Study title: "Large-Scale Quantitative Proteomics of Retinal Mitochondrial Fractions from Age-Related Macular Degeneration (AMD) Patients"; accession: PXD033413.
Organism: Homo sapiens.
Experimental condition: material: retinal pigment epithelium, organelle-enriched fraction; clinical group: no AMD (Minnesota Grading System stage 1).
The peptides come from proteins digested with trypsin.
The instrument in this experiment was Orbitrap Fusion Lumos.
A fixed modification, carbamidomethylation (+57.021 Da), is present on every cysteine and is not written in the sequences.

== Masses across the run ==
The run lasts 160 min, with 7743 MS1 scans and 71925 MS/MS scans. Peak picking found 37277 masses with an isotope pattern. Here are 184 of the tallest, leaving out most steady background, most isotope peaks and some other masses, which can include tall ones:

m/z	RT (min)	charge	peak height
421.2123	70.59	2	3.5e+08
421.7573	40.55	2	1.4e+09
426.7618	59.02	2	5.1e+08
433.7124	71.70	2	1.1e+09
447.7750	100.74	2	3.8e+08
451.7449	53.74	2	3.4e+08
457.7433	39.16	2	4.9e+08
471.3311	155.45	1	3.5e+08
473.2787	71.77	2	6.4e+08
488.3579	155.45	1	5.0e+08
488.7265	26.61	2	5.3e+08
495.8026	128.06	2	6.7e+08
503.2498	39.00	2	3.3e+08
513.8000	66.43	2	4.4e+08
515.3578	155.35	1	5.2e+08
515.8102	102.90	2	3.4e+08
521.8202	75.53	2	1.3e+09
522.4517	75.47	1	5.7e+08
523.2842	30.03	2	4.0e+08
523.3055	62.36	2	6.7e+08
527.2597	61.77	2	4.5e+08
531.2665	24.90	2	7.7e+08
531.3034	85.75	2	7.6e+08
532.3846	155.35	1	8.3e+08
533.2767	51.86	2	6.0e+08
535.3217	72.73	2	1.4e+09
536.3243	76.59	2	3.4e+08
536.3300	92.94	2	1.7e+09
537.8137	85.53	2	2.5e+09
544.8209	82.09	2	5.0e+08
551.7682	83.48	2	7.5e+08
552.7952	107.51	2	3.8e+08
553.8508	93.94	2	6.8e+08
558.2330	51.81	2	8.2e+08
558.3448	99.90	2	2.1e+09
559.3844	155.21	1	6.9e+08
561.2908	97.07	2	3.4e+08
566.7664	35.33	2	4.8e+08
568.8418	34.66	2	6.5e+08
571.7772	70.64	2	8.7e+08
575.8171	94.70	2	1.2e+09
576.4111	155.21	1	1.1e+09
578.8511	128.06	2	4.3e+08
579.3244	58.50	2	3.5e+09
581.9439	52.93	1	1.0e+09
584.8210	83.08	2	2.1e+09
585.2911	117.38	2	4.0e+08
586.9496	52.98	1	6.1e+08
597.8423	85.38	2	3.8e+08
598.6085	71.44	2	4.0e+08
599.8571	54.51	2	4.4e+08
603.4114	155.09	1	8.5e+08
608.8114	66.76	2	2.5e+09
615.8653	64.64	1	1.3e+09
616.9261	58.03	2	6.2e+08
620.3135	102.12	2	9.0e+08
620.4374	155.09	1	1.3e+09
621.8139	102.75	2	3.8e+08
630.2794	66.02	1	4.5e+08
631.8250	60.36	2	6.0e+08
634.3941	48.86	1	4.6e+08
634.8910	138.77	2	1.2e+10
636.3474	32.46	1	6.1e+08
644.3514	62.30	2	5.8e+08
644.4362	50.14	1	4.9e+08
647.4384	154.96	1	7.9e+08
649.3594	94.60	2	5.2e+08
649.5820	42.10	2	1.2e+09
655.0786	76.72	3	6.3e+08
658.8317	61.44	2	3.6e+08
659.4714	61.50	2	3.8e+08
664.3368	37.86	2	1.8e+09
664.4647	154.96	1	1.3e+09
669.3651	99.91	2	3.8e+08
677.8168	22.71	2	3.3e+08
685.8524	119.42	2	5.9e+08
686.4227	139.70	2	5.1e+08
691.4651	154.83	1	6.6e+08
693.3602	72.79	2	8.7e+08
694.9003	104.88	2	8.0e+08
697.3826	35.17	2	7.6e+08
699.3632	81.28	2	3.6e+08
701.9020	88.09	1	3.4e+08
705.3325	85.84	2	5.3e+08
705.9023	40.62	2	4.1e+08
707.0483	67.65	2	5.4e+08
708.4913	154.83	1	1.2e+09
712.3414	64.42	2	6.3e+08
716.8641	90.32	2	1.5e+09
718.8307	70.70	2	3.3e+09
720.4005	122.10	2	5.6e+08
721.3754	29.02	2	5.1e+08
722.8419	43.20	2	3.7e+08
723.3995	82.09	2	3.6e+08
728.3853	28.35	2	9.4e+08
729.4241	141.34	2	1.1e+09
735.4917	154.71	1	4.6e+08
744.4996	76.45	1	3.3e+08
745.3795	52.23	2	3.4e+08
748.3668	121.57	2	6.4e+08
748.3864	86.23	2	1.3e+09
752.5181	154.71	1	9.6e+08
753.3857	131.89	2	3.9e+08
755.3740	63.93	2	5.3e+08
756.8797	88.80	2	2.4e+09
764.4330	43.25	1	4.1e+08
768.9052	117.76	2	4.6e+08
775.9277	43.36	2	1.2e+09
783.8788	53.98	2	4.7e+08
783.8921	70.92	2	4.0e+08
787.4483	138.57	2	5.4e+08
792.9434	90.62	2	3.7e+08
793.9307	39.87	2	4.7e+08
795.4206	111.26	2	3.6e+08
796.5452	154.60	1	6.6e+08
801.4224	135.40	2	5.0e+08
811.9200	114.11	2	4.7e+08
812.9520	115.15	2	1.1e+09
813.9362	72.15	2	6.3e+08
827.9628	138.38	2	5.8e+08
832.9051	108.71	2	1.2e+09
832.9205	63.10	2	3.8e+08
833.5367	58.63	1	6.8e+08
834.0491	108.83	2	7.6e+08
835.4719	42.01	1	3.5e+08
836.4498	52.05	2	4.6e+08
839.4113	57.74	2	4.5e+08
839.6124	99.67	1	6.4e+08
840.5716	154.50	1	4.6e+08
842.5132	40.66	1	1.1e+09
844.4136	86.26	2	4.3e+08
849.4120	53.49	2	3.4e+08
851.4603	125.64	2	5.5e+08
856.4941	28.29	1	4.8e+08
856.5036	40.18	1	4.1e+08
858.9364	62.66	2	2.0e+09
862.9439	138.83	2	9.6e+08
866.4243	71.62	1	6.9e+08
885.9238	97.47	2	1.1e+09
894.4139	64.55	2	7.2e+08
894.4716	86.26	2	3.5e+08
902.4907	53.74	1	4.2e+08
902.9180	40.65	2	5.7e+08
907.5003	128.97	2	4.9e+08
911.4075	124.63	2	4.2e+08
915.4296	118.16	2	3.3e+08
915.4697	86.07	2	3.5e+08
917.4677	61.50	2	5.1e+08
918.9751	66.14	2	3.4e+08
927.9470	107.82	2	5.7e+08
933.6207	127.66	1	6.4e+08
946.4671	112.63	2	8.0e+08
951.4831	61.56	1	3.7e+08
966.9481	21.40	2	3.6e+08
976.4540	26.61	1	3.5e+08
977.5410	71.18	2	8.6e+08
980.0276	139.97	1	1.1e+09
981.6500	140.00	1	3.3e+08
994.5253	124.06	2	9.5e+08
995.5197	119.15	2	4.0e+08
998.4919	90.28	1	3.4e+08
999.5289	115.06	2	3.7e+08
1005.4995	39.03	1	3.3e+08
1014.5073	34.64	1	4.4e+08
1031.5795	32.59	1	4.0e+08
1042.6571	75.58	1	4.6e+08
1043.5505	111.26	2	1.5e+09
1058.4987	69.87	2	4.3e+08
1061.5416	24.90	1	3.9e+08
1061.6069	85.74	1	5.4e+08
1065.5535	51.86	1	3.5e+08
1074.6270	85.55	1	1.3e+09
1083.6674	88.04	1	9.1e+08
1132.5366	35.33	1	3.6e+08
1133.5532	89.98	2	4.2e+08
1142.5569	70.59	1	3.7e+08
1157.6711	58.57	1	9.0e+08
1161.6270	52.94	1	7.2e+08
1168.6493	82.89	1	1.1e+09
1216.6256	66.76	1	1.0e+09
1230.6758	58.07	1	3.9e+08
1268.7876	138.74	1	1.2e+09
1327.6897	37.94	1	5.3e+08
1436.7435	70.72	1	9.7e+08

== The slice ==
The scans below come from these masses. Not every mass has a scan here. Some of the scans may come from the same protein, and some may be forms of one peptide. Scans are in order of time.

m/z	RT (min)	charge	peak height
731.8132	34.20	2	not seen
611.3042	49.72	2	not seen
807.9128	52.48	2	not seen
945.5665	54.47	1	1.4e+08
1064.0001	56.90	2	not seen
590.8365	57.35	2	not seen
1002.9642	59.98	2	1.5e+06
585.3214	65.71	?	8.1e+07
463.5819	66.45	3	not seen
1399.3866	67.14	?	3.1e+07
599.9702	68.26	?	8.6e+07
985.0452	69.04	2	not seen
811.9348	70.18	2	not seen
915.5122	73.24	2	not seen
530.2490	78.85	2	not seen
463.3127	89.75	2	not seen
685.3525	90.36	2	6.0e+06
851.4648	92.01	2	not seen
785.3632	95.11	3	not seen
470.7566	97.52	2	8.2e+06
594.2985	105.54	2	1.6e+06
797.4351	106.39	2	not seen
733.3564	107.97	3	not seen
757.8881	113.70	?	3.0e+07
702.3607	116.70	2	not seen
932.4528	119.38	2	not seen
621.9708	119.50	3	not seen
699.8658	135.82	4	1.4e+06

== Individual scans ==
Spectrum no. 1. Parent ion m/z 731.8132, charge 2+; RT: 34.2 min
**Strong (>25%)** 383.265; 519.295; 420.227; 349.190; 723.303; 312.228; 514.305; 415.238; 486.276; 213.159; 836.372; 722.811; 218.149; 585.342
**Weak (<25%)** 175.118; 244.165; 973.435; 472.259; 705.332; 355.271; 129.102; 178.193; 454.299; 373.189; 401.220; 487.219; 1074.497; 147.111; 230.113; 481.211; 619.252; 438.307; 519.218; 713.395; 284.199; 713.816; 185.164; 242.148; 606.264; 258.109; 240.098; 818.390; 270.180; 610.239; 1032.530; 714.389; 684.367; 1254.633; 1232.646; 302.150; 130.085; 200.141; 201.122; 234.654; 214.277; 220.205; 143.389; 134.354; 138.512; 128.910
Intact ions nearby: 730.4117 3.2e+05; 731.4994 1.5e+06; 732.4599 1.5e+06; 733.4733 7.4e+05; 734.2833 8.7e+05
Peaks accounted for: 175.118 [y1], 230.113 [a2], 240.098 [b2-H2O], 258.109 [b2], 487.219 [y8++], 606.264 [y5], 705.332 [y6], 722.811 [prec-H2O++], 723.303 [prec-NH3++], 836.372 [y7], 973.435 [y8]
Proposed sequence: QEMTHMVNAMDR
Probability: 0.99
Protein: Receptor-type tyrosine-protein phosphatase kappa (PTPRK, Q15262)

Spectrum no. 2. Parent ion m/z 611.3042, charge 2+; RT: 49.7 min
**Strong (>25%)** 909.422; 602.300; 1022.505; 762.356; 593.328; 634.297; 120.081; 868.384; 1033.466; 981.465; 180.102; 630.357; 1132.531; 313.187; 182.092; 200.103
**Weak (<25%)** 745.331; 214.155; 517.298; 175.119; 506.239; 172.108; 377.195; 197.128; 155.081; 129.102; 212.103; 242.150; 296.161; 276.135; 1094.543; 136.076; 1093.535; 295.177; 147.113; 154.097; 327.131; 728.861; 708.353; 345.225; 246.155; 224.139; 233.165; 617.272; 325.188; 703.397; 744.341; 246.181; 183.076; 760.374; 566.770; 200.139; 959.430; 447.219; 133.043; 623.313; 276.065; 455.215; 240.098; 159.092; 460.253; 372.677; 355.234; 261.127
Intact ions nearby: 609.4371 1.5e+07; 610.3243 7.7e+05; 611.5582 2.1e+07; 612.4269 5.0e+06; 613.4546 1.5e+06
Peaks accounted for: 120.081 [imm. F], 172.108 [a2], 175.119 [y1], 182.092 [b2-H2O], 183.076 [b2-NH3], 200.103 [b2], 246.155 [y2], 276.135 [FQ internal], 295.177 [b3-H2O], 296.161 [b3-NH3], 313.187 [b3], 372.677 [y6-H2O++], 377.195 [y3], 455.215 [y7++], 460.253 [b4], 506.239 [y4], 602.300 [prec-H2O++], 617.272 [y5-NH3], 634.297 [y5], 744.341 [y6-H2O], 745.331 [y6-NH3], 762.356 [y6], 909.422 [y7], 959.430 [b8-NH3], 1022.505 [y8], 1093.535 [y9], 1094.543 [y9 iso1]
Proposed sequence: QALFQQEMAR
Probability: 0.99
Protein: Transmembrane prolyl 4-hydroxylase (P4HTM, Q9NXG6)
Probable second peptide in the scan: IM[+15.9949]DPNIVGSEHYDVAR, charge 3, m/z 611.29; its peaks: 261.127 [b2], 345.225 [y3], 623.313 [y5], 760.374 [y6], 1033.466 [y9], 1132.531 [y10]

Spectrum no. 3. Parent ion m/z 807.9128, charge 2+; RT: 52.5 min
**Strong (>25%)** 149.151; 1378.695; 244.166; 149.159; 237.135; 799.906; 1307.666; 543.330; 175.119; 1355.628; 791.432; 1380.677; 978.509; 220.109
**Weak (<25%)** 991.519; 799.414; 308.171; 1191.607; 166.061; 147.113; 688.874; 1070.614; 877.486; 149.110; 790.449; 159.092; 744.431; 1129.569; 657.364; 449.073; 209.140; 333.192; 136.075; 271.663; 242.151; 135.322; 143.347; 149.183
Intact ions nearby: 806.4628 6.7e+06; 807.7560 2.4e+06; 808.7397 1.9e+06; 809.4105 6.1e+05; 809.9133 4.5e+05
Peaks accounted for: none
Proposed sequence: unidentified

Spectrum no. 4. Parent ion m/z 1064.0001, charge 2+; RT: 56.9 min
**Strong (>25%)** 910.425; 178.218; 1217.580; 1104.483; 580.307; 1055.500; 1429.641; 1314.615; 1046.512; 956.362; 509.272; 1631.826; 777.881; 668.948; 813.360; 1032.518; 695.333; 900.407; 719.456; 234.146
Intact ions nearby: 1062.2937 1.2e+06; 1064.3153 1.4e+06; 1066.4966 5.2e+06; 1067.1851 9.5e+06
Peaks accounted for: 234.146 [y2], 509.272 [y4], 580.307 [y5], 695.333 [y6], 813.360 [b8], 900.407 [b9], 910.425 [y8], 1055.500 [prec-NH3++], 1104.483 [b11], 1217.580 [b12], 1314.615 [y12], 1429.641 [y13]
Proposed sequence: LSSVSSHDSGFISQDAFQSK
Probability: 0.90
Protein: Protein MTSS 1 (MTSS1, O43312)

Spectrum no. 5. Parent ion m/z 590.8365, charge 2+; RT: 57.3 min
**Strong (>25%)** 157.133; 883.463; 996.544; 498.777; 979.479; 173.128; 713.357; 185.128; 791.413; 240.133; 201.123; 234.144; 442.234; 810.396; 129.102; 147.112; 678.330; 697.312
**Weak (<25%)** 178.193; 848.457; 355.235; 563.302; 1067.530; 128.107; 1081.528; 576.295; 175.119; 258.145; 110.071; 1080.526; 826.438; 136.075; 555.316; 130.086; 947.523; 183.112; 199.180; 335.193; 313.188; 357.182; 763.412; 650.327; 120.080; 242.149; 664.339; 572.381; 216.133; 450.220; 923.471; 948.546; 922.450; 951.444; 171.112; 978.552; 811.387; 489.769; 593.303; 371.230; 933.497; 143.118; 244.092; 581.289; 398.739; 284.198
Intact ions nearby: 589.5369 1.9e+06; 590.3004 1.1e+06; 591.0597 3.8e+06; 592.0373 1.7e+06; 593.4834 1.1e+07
Peaks accounted for: 110.071 [imm. H], 129.102 [y1-H2O], 130.086 [y1-NH3], 147.112 [y1], 157.133 [a2], 185.128 [b2], 216.133 [y2-H2O], 234.144 [y2], 442.234 [y8++], 489.769 [y9-H2O++], 498.777 [y9++], 883.463 [y8], 947.523 [b9], 996.544 [y9]
Proposed sequence: LALHLNLGDSK
Probability: 0.90
Protein: Contactin-associated protein-like 5 (CNTNAP5, Q8WYK1)
Probable second peptide in the scan: VTGMIDLDTSK, charge 2, m/z 590.30; its peaks: 201.123 [b2], 258.145 [b3], 335.193 [y3], 450.220 [y4], 563.302 [y5], 678.330 [y6], 791.413 [y7], 922.450 [y8], 979.479 [y9], 1080.526 [y10]

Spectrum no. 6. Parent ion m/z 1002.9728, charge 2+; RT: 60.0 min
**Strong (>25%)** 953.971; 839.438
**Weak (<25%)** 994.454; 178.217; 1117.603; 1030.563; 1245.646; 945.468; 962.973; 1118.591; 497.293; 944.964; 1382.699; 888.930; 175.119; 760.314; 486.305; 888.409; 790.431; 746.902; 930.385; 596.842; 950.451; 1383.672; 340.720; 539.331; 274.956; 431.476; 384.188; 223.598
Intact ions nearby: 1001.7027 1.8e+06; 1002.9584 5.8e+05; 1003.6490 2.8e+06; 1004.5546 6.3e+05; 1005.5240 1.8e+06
Peaks accounted for: 175.119 [y1], 486.305 [y4], 760.314 [b6], 994.454 [prec-NH3++], 1030.563 [y10], 1117.603 [y11], 1245.646 [y12], 1382.699 [y13]
Proposed sequence: CDSFLHQSPSSSSVPTLR
Probability: 0.90
Protein: Microtubule-actin cross-linking factor 1, isoforms 1/2/3/4/5 (MACF1, Q9UPN3)

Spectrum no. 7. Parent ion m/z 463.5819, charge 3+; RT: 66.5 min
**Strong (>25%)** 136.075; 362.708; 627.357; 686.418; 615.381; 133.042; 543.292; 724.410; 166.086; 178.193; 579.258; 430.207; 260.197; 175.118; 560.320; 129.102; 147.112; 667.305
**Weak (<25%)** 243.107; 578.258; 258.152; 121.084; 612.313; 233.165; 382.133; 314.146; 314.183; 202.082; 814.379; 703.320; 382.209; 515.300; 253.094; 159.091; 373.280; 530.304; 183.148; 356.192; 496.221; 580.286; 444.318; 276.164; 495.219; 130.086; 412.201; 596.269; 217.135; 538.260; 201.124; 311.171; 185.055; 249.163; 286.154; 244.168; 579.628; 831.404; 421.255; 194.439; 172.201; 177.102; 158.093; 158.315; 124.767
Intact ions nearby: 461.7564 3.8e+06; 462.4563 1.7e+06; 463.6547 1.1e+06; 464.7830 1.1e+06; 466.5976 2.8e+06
Peaks accounted for: 129.102 [y1-H2O], 130.086 [y1-NH3], 133.042 [imm. C(cam)], 147.112 [y1], 158.093 [b2++], 159.091 [imm. W], 243.107 [AGN internal], 260.197 [y2], 314.146 [AGNA internal], 356.192 [GNAI internal], 373.280 [y3], 412.201 [b3-H2O], 430.207 [b3], 444.318 [y4], 515.300 [a4], 543.292 [b4], 615.381 [y6], 686.418 [y7], 703.320 [b5]
Proposed sequence: KWDICAGNAILK
Probability: 0.99
Protein: Golgi-resident adenosine 3',5'-bisphosphate 3'-phosphatase (BPNT2, Q9NX62)

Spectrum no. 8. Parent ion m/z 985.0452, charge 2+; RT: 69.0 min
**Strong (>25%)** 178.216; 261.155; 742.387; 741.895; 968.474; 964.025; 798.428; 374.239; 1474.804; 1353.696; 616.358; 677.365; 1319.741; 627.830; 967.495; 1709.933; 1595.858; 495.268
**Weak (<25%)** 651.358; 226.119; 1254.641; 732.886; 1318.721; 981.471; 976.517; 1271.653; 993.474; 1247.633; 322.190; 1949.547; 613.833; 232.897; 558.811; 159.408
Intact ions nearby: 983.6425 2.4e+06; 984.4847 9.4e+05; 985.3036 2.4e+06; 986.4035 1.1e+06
Peaks accounted for: 261.155 [y2], 374.239 [y3], 495.268 [b4], 616.358 [y5], 627.830 [b11++], 651.358 [b6], 677.365 [b12++], 732.886 [b13-H2O++], 741.895 [b13++], 798.428 [b14++], 976.517 [prec-NH3++], 1254.641 [b11], 1318.721 [y11], 1474.804 [y13], 1595.858 [b14]
Proposed sequence: KTQHGVLSQQFVELINK
Probability: 0.90
Protein: Syntaxin-4 (STX4, Q12846)

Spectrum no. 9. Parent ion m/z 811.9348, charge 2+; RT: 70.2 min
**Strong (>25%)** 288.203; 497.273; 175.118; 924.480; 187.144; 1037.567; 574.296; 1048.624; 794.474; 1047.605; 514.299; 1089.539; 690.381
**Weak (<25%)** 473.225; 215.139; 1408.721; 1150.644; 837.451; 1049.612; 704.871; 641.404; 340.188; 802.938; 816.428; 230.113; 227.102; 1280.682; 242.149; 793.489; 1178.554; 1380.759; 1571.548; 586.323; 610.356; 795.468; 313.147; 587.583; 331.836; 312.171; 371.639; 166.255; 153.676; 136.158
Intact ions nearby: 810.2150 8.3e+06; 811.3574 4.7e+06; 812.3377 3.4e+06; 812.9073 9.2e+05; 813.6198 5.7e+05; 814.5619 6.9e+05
Peaks accounted for: 175.118 [y1], 187.144 [a2], 215.139 [b2], 473.225 [b4], 690.381 [y5], 704.871 [y11++], 802.938 [prec-H2O++], 837.451 [y6], 924.480 [y7], 1037.567 [y8], 1150.644 [y9], 1408.721 [y11]
Proposed sequence: TIEEIISFQHLHR
Probability: 0.99
Protein: Volume-regulated anion channel subunit LRRC8A (LRRC8A, Q8IWT6)

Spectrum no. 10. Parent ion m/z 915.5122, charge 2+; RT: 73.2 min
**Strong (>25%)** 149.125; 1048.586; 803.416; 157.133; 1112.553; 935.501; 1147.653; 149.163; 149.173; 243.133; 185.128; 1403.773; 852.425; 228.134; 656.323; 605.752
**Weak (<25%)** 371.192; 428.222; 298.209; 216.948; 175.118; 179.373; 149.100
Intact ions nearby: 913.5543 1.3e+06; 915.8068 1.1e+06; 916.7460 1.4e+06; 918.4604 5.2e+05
Peaks accounted for: 157.133 [a2], 185.128 [b2], 298.209 [b3], 371.192 [LEQ internal], 935.501 [y8], 1048.586 [y9], 1147.653 [y10], 1403.773 [y12]
Proposed sequence: AILEQQVLSEELTTKK
Probability: 0.90
Protein: Microtubule-actin cross-linking factor 1, isoforms 1/2/3/4/5 (MACF1, Q9UPN3)

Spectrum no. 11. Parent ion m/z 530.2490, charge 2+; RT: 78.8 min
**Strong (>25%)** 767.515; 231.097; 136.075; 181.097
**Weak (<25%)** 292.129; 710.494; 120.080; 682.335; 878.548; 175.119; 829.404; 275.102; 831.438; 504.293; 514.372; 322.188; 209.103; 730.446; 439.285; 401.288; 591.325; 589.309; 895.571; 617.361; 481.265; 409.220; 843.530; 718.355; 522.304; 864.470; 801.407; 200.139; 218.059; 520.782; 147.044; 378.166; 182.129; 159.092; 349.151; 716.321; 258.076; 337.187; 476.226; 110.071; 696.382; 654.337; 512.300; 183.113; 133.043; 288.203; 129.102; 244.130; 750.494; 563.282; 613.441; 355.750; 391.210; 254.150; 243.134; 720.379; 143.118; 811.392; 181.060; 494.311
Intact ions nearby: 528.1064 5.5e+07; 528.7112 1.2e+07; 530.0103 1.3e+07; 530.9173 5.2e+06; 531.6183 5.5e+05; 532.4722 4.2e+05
Peaks accounted for: 110.071 [imm. H], 120.080 [imm. F], 133.043 [imm. C(cam)], 209.103 [b2], 231.097 [y2], 322.188 [b3], 378.166 [y3], 391.210 [b4-H2O], 409.220 [b4], 494.311 [a5], 504.293 [b5-H2O], 522.304 [b5], 654.337 [a6], 682.335 [b6], 801.407 [a7], 811.392 [b7-H2O], 829.404 [b7]
Proposed sequence: AHLSICFPD
Probability: 0.99
Protein: Guanine nucleotide-binding protein G(t) subunit alpha-1 (GNAT1, P11488)

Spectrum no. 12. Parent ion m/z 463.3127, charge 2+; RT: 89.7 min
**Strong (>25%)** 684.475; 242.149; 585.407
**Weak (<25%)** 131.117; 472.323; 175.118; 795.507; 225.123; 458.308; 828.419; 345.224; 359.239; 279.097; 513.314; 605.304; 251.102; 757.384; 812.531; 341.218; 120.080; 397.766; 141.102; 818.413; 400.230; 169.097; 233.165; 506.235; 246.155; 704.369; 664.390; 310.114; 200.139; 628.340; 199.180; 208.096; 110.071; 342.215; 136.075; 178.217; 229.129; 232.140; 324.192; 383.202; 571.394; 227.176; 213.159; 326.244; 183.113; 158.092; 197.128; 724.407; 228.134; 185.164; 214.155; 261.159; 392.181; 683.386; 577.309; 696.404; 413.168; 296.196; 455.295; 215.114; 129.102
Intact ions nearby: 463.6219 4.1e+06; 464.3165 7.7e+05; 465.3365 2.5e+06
Peaks accounted for: 158.092 [y1-NH3], 175.118 [y1], 185.164 [VL-CO internal], 199.180 [LL-CO internal], 200.139 [QV-CO internal], 213.159 [VL internal], 214.155 [a2], 225.123 [b2-NH3], 227.176 [LL internal], 228.134 [QV internal], 229.129 [y2-NH3], 242.149 [b2], 246.155 [y2], 324.192 [b3-NH3], 326.244 [VLL internal], 341.218 [b3], 342.215 [y3-NH3], 359.239 [y3], 455.295 [y4-NH3], 472.323 [y4], 585.407 [y5], 684.475 [y6], 795.507 [y7-NH3], 812.531 [y7]
Proposed sequence: LQVLLLAR
Probability: 0.99
Protein: Peroxisomal membrane protein 11B (PEX11B, O96011)
Probable second peptide in the scan: DGHPVVVNILIGR, charge 3, m/z 463.60; its peaks: 232.140 [y2], 310.114 [b3], 345.224 [y3], 458.308 [y4], 506.235 [b5], 571.394 [y5], 605.304 [b6], 704.369 [b7], 818.413 [b8]

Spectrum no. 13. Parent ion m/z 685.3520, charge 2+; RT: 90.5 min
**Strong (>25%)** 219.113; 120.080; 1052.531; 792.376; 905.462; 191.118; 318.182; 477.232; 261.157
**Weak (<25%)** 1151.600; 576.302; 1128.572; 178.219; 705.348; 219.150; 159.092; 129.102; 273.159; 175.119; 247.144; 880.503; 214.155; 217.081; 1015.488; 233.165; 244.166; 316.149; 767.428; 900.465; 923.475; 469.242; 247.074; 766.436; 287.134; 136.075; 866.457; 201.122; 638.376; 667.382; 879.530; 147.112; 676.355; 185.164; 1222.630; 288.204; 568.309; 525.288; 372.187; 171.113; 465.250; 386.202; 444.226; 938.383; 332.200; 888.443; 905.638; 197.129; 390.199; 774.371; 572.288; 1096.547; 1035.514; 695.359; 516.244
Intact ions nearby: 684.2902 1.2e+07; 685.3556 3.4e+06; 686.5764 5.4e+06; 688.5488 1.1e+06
Peaks accounted for: 120.080 [imm. F], 129.102 [y1-H2O], 147.112 [y1], 171.113 [AV internal], 191.118 [a2], 201.122 [LS internal], 217.081 [SE internal], 219.113 [b2], 219.150 [VF-CO internal], 247.144 [VF internal], 261.157 [y2], 316.149 [SEV internal], 318.182 [b3], 372.187 [y3-H2O], 390.199 [y3], 444.226 [y8-H2O++], 465.250 [b4], 477.232 [y4], 576.302 [y5], 676.355 [prec-H2O++], 705.348 [y6], 774.371 [y7-H2O], 792.376 [y7], 888.443 [y8-NH3], 905.462 [y8], 1035.514 [y9-NH3], 1052.531 [y9], 1151.600 [y10], 1222.630 [y11]
Proposed sequence: FAVFLSEVSENK
Probability: 0.99
Protein: Volume-regulated anion channel subunit LRRC8A (LRRC8A, Q8IWT6) (or a close relative)

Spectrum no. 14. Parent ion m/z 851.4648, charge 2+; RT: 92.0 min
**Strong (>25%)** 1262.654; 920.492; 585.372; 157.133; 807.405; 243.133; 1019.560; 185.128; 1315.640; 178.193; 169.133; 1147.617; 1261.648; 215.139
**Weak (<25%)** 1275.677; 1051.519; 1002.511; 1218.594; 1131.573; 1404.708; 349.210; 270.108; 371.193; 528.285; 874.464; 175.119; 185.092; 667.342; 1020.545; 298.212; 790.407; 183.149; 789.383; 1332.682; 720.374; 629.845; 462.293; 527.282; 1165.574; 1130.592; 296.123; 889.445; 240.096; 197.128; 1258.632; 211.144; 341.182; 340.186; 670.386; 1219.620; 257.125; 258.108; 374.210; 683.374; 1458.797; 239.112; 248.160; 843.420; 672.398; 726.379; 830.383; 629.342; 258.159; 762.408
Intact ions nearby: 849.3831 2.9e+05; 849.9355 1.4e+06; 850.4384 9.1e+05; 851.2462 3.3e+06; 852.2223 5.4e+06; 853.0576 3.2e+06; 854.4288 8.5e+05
Against scan 10, this peptide measures about 128.09 Da lighter. Recurring here: scan 10's b2 and b3. Moved by the same mass: that scan's y8 to 807.405 (y7 here), y9 to 920.492 (y8 here), y10 to 1019.560 (y9 here), y12 to 1275.677 (y11 here).
Peaks accounted for: 157.133 [a2], 185.128 [b2], 248.160 [y2], 298.212 [b3], 349.210 [y3], 371.193 [LEQ internal], 462.293 [y4], 629.342 [y11-H2O++], 629.845 [y11-H2O++ iso1], 683.374 [b6], 720.374 [y6], 807.405 [y7], 920.492 [y8], 1019.560 [y9], 1130.592 [y10-NH3], 1147.617 [y10], 1275.677 [y11], 1404.708 [y12]
Proposed sequence: AILEQQVLSEELTTK
Probability: 0.99
Protein: Microtubule-actin cross-linking factor 1, isoforms 1/2/3/4/5 (MACF1, Q9UPN3)
Probable second peptide in the scan: ELPVPIYVTQGEAQR, charge 2, m/z 850.45; its peaks: 175.119 [y1], 243.133 [b2], 340.186 [b3], 789.383 [y7], 1051.519 [y9], 1261.648 [y11]

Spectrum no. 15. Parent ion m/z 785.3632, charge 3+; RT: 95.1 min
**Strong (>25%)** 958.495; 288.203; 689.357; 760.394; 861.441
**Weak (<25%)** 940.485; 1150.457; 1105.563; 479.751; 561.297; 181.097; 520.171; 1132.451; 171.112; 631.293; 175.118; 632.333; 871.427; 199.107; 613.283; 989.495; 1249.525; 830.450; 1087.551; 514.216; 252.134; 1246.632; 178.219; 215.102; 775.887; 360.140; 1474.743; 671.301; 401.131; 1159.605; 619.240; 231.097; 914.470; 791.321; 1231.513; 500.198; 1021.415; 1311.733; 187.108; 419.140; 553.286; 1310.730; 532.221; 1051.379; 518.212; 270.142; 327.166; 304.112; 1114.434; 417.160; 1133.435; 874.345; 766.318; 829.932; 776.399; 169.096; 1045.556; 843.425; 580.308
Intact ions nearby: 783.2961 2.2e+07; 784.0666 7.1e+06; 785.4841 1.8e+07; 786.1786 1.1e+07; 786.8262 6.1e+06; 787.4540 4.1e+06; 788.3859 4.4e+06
Peaks accounted for: 171.112 [PT-CO internal], 175.118 [y1], 181.097 [PT-H2O internal], 187.108 [a2], 199.107 [PT internal], 215.102 [b2], 231.097 [TE internal], 252.134 [PTA-H2O internal], 270.142 [PTA internal], 288.203 [y2], 304.112 [SDT internal], 327.166 [PTAG internal], 360.140 [TEE internal], 417.160 [b4], 419.140 [DSDT internal], 479.751 [y10++], 500.198 [b5-H2O], 518.212 [b5], 520.171 [CTEE internal], 553.286 [y11++], 561.297 [y5], 613.283 [b6-H2O], 631.293 [b6], 632.333 [y6], 689.357 [y7], 760.394 [y8], 791.321 [b7], 843.425 [y9-H2O], 861.441 [y9], 940.485 [y10-H2O], 958.495 [y10], 1021.415 [b9], 1087.551 [y11-H2O], 1105.563 [y11], 1132.451 [b10-H2O], 1150.457 [b10], 1231.513 [b11-H2O], 1249.525 [b11]
Proposed sequence: VDSDTLCTEEVFPTAGAGTDLR
Probability: 0.99
Protein: NADH-ubiquinone oxidoreductase 75 kDa subunit, mitochondrial (NDUFS1, P28331)
Probable second peptide in the scan: GGEDGPAIAIDLSGINETNDLKR, charge 3, m/z 785.73; its peaks: 989.495 [y8], 1159.605 [y10], 1246.632 [y11], 1474.743 [y13]

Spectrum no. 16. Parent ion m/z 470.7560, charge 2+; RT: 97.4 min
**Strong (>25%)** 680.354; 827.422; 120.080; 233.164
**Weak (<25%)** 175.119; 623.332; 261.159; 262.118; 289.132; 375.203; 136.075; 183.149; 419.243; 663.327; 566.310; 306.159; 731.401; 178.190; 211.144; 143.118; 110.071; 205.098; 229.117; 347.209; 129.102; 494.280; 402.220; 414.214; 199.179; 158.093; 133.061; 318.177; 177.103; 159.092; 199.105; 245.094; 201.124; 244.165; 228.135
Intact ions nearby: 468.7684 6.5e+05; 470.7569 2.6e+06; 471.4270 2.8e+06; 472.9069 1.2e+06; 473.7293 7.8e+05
Peaks accounted for: 120.080 [imm. F], 158.093 [y1-NH3], 175.119 [y1], 177.103 [FG-CO internal], 205.098 [FG internal], 233.164 [a2], 261.159 [b2], 262.118 [FGG internal], 289.132 [y2-NH3], 306.159 [y2], 318.177 [b3], 347.209 [a4], 375.203 [b4], 402.220 [y3-NH3], 414.214 [y7++], 419.243 [y3], 566.310 [y4], 623.332 [y5], 663.327 [y6-NH3], 680.354 [y6], 827.422 [y7]
Proposed sequence: IFGGFLMR
Probability: 0.99
Protein: Acyl-coenzyme A thioesterase 9, mitochondrial (ACOT9, Q9Y305)

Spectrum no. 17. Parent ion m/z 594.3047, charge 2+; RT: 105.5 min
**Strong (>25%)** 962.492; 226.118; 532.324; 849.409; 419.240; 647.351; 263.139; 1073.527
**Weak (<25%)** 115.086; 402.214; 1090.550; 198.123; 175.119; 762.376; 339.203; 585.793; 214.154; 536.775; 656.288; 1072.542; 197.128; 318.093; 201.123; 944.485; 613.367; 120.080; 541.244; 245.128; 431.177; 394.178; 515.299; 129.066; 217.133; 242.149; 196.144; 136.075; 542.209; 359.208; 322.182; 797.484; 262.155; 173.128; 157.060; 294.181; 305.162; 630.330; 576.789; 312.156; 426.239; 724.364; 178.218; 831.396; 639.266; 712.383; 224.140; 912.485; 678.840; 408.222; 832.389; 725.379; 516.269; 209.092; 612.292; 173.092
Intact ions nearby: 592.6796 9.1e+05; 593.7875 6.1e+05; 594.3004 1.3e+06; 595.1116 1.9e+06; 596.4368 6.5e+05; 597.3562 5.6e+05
Peaks accounted for: 120.080 [imm. F], 173.128 [LS-CO internal], 175.119 [y1], 198.123 [a2], 201.123 [LS internal], 209.092 [b2-NH3], 214.154 [QL-CO internal], 217.133 [PF-CO internal], 226.118 [b2], 242.149 [QL internal], 245.128 [PF internal], 305.162 [y2-NH3], 318.093 [SDD internal], 339.203 [b3], 402.214 [y3-NH3], 408.222 [b4-H2O], 419.240 [y3], 426.239 [b4], 431.177 [LSDD internal], 515.299 [y4-NH3], 532.324 [y4], 536.775 [y9-H2O++], 585.793 [prec-NH3++], 630.330 [y5-NH3], 639.266 [b6-NH3], 647.351 [y5], 656.288 [b6], 762.376 [y6], 831.396 [y7-H2O], 832.389 [y7-NH3], 849.409 [y7], 944.485 [y8-H2O], 962.492 [y8], 1072.542 [y9-H2O], 1073.527 [y9-NH3], 1090.550 [y9]
Proposed sequence: PQLSDDIPFR
Probability: 0.99
Protein: Endoplasmic reticulum lectin 1 (ERLEC1, Q96DZ1)

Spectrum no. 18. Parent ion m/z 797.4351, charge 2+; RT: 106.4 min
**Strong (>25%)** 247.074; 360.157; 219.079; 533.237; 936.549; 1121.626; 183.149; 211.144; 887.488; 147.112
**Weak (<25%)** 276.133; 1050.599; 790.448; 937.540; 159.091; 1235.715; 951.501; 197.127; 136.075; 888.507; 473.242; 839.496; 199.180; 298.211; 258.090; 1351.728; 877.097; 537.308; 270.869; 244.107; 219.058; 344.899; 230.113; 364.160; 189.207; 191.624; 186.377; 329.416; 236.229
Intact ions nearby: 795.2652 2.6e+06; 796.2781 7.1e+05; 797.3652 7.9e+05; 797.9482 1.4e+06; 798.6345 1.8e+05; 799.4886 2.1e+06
Peaks accounted for: 147.112 [y1], 219.079 [a2], 247.074 [b2], 298.211 [LLA internal], 360.157 [b3], 364.160 [PHE internal], 473.242 [b4], 839.496 [y7], 936.549 [y8], 1050.599 [y9], 1121.626 [y10]
Proposed sequence: DMLLANPHELSLLK
Probability: 0.99
Protein: Protein DDI1 homolog 2 (DDI2, Q5TDH0)

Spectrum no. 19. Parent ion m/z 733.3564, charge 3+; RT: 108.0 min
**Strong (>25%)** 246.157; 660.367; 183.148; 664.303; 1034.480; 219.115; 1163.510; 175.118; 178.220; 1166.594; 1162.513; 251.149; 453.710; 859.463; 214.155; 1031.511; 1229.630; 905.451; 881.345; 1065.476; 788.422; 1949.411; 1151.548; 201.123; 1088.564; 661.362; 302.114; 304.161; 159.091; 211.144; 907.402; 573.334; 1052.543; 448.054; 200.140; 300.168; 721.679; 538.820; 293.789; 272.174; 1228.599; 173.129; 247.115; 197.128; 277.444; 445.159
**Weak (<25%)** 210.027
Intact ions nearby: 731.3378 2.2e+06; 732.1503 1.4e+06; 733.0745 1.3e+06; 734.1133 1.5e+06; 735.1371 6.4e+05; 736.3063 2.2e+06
Peaks accounted for: none
Proposed sequence: unassigned

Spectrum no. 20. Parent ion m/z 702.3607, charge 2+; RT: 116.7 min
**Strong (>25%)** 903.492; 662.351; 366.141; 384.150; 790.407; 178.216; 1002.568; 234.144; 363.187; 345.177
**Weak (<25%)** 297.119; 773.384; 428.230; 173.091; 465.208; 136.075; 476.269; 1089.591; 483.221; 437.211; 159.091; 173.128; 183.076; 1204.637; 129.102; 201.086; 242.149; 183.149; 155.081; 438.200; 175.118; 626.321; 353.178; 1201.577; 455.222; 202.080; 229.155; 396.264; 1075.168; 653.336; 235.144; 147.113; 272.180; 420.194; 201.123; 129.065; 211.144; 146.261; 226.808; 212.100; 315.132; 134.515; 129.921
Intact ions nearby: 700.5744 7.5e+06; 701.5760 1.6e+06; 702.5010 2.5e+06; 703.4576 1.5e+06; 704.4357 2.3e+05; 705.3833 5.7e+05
Peaks accounted for: 129.102 [y1-H2O], 147.113 [y1], 159.091 [imm. W], 173.091 [a2], 183.076 [b2-H2O], 201.086 [b2], 202.080 [NS internal], 234.144 [y2], 242.149 [LQ internal], 297.119 [b3-H2O], 315.132 [b3], 345.177 [y3-H2O], 363.187 [y3], 384.150 [b4-H2O], 428.230 [LQW internal], 476.269 [y4], 483.221 [b5-H2O], 662.351 [y5], 773.384 [y6-NH3], 790.407 [y6], 903.492 [y7], 1002.568 [y8], 1089.591 [y9]
Proposed sequence: EANSVLQWLESK
Probability: 0.99
Protein: Microtubule-actin cross-linking factor 1, isoforms 1/2/3/4/5 (MACF1, Q9UPN3)

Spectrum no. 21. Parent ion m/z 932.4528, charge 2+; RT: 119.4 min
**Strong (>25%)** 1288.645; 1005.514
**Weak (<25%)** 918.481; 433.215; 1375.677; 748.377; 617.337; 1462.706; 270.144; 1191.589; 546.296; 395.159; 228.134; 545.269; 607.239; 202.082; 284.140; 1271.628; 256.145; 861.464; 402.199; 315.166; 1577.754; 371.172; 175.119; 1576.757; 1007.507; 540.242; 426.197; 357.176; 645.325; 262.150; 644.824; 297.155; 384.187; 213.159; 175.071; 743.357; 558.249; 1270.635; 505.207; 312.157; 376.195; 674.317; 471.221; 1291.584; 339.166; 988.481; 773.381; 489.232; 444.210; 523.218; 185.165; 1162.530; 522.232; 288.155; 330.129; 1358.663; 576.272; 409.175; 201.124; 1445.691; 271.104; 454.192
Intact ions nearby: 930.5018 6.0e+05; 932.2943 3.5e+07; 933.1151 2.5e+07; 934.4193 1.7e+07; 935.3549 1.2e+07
Peaks accounted for: 175.071 [b2], 175.119 [y1], 201.124 [SL internal], 202.082 [NS internal], 228.134 [LN internal], 256.145 [PW-CO internal], 262.150 [y2], 270.144 [b3-H2O], 284.140 [PW internal], 288.155 [b3], 297.155 [SLN-H2O internal], 315.166 [SLN internal], 371.172 [SPW internal], 376.195 [y3], 384.187 [b4-H2O], 402.199 [b4], 433.215 [y4], 471.221 [b5-H2O], 489.232 [b5], 546.296 [y5], 558.249 [b6-H2O], 617.337 [y6], 644.824 [y12++], 645.325 [y12++ iso1], 748.377 [y7], 861.464 [y8], 918.481 [y9], 988.481 [y10-NH3], 1005.514 [y10], 1191.589 [y11], 1270.635 [y12-H2O], 1271.628 [y12-NH3], 1288.645 [y12], 1358.663 [y13-NH3], 1375.677 [y13], 1445.691 [y14-NH3], 1462.706 [y14], 1576.757 [y15], 1577.754 [y15 iso1]
Proposed sequence: SSLNSSPWSGLMALGNSR
Probability: 0.99
Protein: Dolichyl-diphosphooligosaccharide--protein glycosyltransferase subunit STT3B (STT3B, Q8TCJ2)

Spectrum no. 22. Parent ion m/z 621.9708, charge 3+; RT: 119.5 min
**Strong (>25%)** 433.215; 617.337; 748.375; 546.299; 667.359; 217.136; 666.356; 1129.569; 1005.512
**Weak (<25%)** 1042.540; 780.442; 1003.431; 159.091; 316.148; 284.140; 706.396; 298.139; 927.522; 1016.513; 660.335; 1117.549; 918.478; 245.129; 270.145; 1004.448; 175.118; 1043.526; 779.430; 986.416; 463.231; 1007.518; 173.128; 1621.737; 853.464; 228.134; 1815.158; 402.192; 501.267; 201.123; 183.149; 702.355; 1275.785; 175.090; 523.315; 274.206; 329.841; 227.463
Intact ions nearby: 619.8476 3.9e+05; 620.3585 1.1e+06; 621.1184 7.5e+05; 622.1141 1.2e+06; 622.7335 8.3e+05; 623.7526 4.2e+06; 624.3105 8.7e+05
Same neutral mass as scan 21, at another charge and at about the same time. The peaks in common include that scan's b4, y1, y4, y5, y6, y7, y9 and y10.
Peaks accounted for: 159.091 [imm. W], 173.128 [SL-CO internal], 175.118 [y1], 201.123 [SL internal], 217.136 [LM-CO internal], 228.134 [LN internal], 245.129 [LM internal], 270.145 [b3-H2O], 284.140 [PW internal], 402.192 [b4], 433.215 [y4], 546.299 [y5], 617.337 [y6], 748.375 [y7], 918.478 [y9], 986.416 [b10-NH3], 1003.431 [b10], 1005.512 [y10]
Proposed sequence: SSLNSSPWSGLMALGNSR
Probability: 0.99
Protein: Dolichyl-diphosphooligosaccharide--protein glycosyltransferase subunit STT3B (STT3B, Q8TCJ2)

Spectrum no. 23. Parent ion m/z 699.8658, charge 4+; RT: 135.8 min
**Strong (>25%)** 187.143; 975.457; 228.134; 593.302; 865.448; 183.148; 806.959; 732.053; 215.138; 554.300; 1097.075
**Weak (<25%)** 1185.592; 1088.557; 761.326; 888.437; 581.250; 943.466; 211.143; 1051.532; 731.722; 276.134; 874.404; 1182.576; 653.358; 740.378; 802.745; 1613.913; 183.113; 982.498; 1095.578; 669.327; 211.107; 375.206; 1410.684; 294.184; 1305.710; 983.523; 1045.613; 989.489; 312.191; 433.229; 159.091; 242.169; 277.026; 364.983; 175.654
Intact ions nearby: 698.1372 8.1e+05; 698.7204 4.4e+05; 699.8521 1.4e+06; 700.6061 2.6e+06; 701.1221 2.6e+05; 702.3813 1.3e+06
Peaks accounted for: 211.107 [b2-NH3], 228.134 [b2], 375.206 [b3], 554.300 [y4], 581.250 [PGMASH internal], 653.358 [y11++], 669.327 [y5], 731.722 [y20+++], 732.053 [y20+++ iso1], 740.378 [y6], 806.959 [y14++], 982.498 [y8], 1088.557 [y20-NH3++], 1095.578 [y9], 1097.075 [y20++], 1305.710 [y11]
Proposed sequence: LNFQTPGMASHPPIPILELADHIER
Probability: 0.90
Protein: Receptor-type tyrosine-protein phosphatase delta (PTPRD, P23468)

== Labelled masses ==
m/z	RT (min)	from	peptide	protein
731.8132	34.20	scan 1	QEMTHMVNAMDR	PTPRK
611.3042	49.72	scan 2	QALFQQEMAR	P4HTM
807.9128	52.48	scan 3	no label	-
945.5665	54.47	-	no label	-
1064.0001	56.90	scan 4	LSSVSSHDSGFISQDAFQSK	MTSS1
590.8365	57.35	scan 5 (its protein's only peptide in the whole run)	LALHLNLGDSK	CNTNAP5 (rests on one peptide)
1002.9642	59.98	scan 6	CDSFLHQSPSSSSVPTLR	MACF1
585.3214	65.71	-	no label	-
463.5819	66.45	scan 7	KWDICAGNAILK	BPNT2
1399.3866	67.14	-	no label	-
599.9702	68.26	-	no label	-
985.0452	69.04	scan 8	KTQHGVLSQQFVELINK	STX4
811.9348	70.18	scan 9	TIEEIISFQHLHR	LRRC8A
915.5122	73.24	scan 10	AILEQQVLSEELTTKK	MACF1
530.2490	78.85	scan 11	AHLSICFPD	GNAT1
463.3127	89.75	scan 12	LQVLLLAR	PEX11B
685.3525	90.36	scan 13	FAVFLSEVSENK	LRRC8A (or a close relative)
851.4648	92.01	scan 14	AILEQQVLSEELTTK	MACF1
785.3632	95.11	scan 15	VDSDTLCTEEVFPTAGAGTDLR	NDUFS1
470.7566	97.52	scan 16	IFGGFLMR	ACOT9
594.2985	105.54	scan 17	PQLSDDIPFR	ERLEC1
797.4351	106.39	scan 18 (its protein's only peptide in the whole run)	DMLLANPHELSLLK	DDI2 (rests on one peptide)
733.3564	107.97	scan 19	no label	-
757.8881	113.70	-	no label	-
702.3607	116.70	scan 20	EANSVLQWLESK	MACF1
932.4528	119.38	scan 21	SSLNSSPWSGLMALGNSR	STT3B
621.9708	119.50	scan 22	SSLNSSPWSGLMALGNSR	STT3B
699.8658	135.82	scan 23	LNFQTPGMASHPPIPILELADHIER	PTPRD

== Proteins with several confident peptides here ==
- Scans 6, 10, 14 and 20: 4 peptides of Microtubule-actin cross-linking factor 1, isoforms 1/2/3/4/5 (MACF1, Q9UPN3). These scans cover residues 1115-1132, 1463-1478 and 4473-4484 of its 7388 residues.
- Scans 9 and 13: 2 peptides of Volume-regulated anion channel subunit LRRC8A (LRRC8A, Q8IWT6). These scans cover residues 390-401 and 628-640 of its 810 residues. 1 of the peptides could also come from a close relative.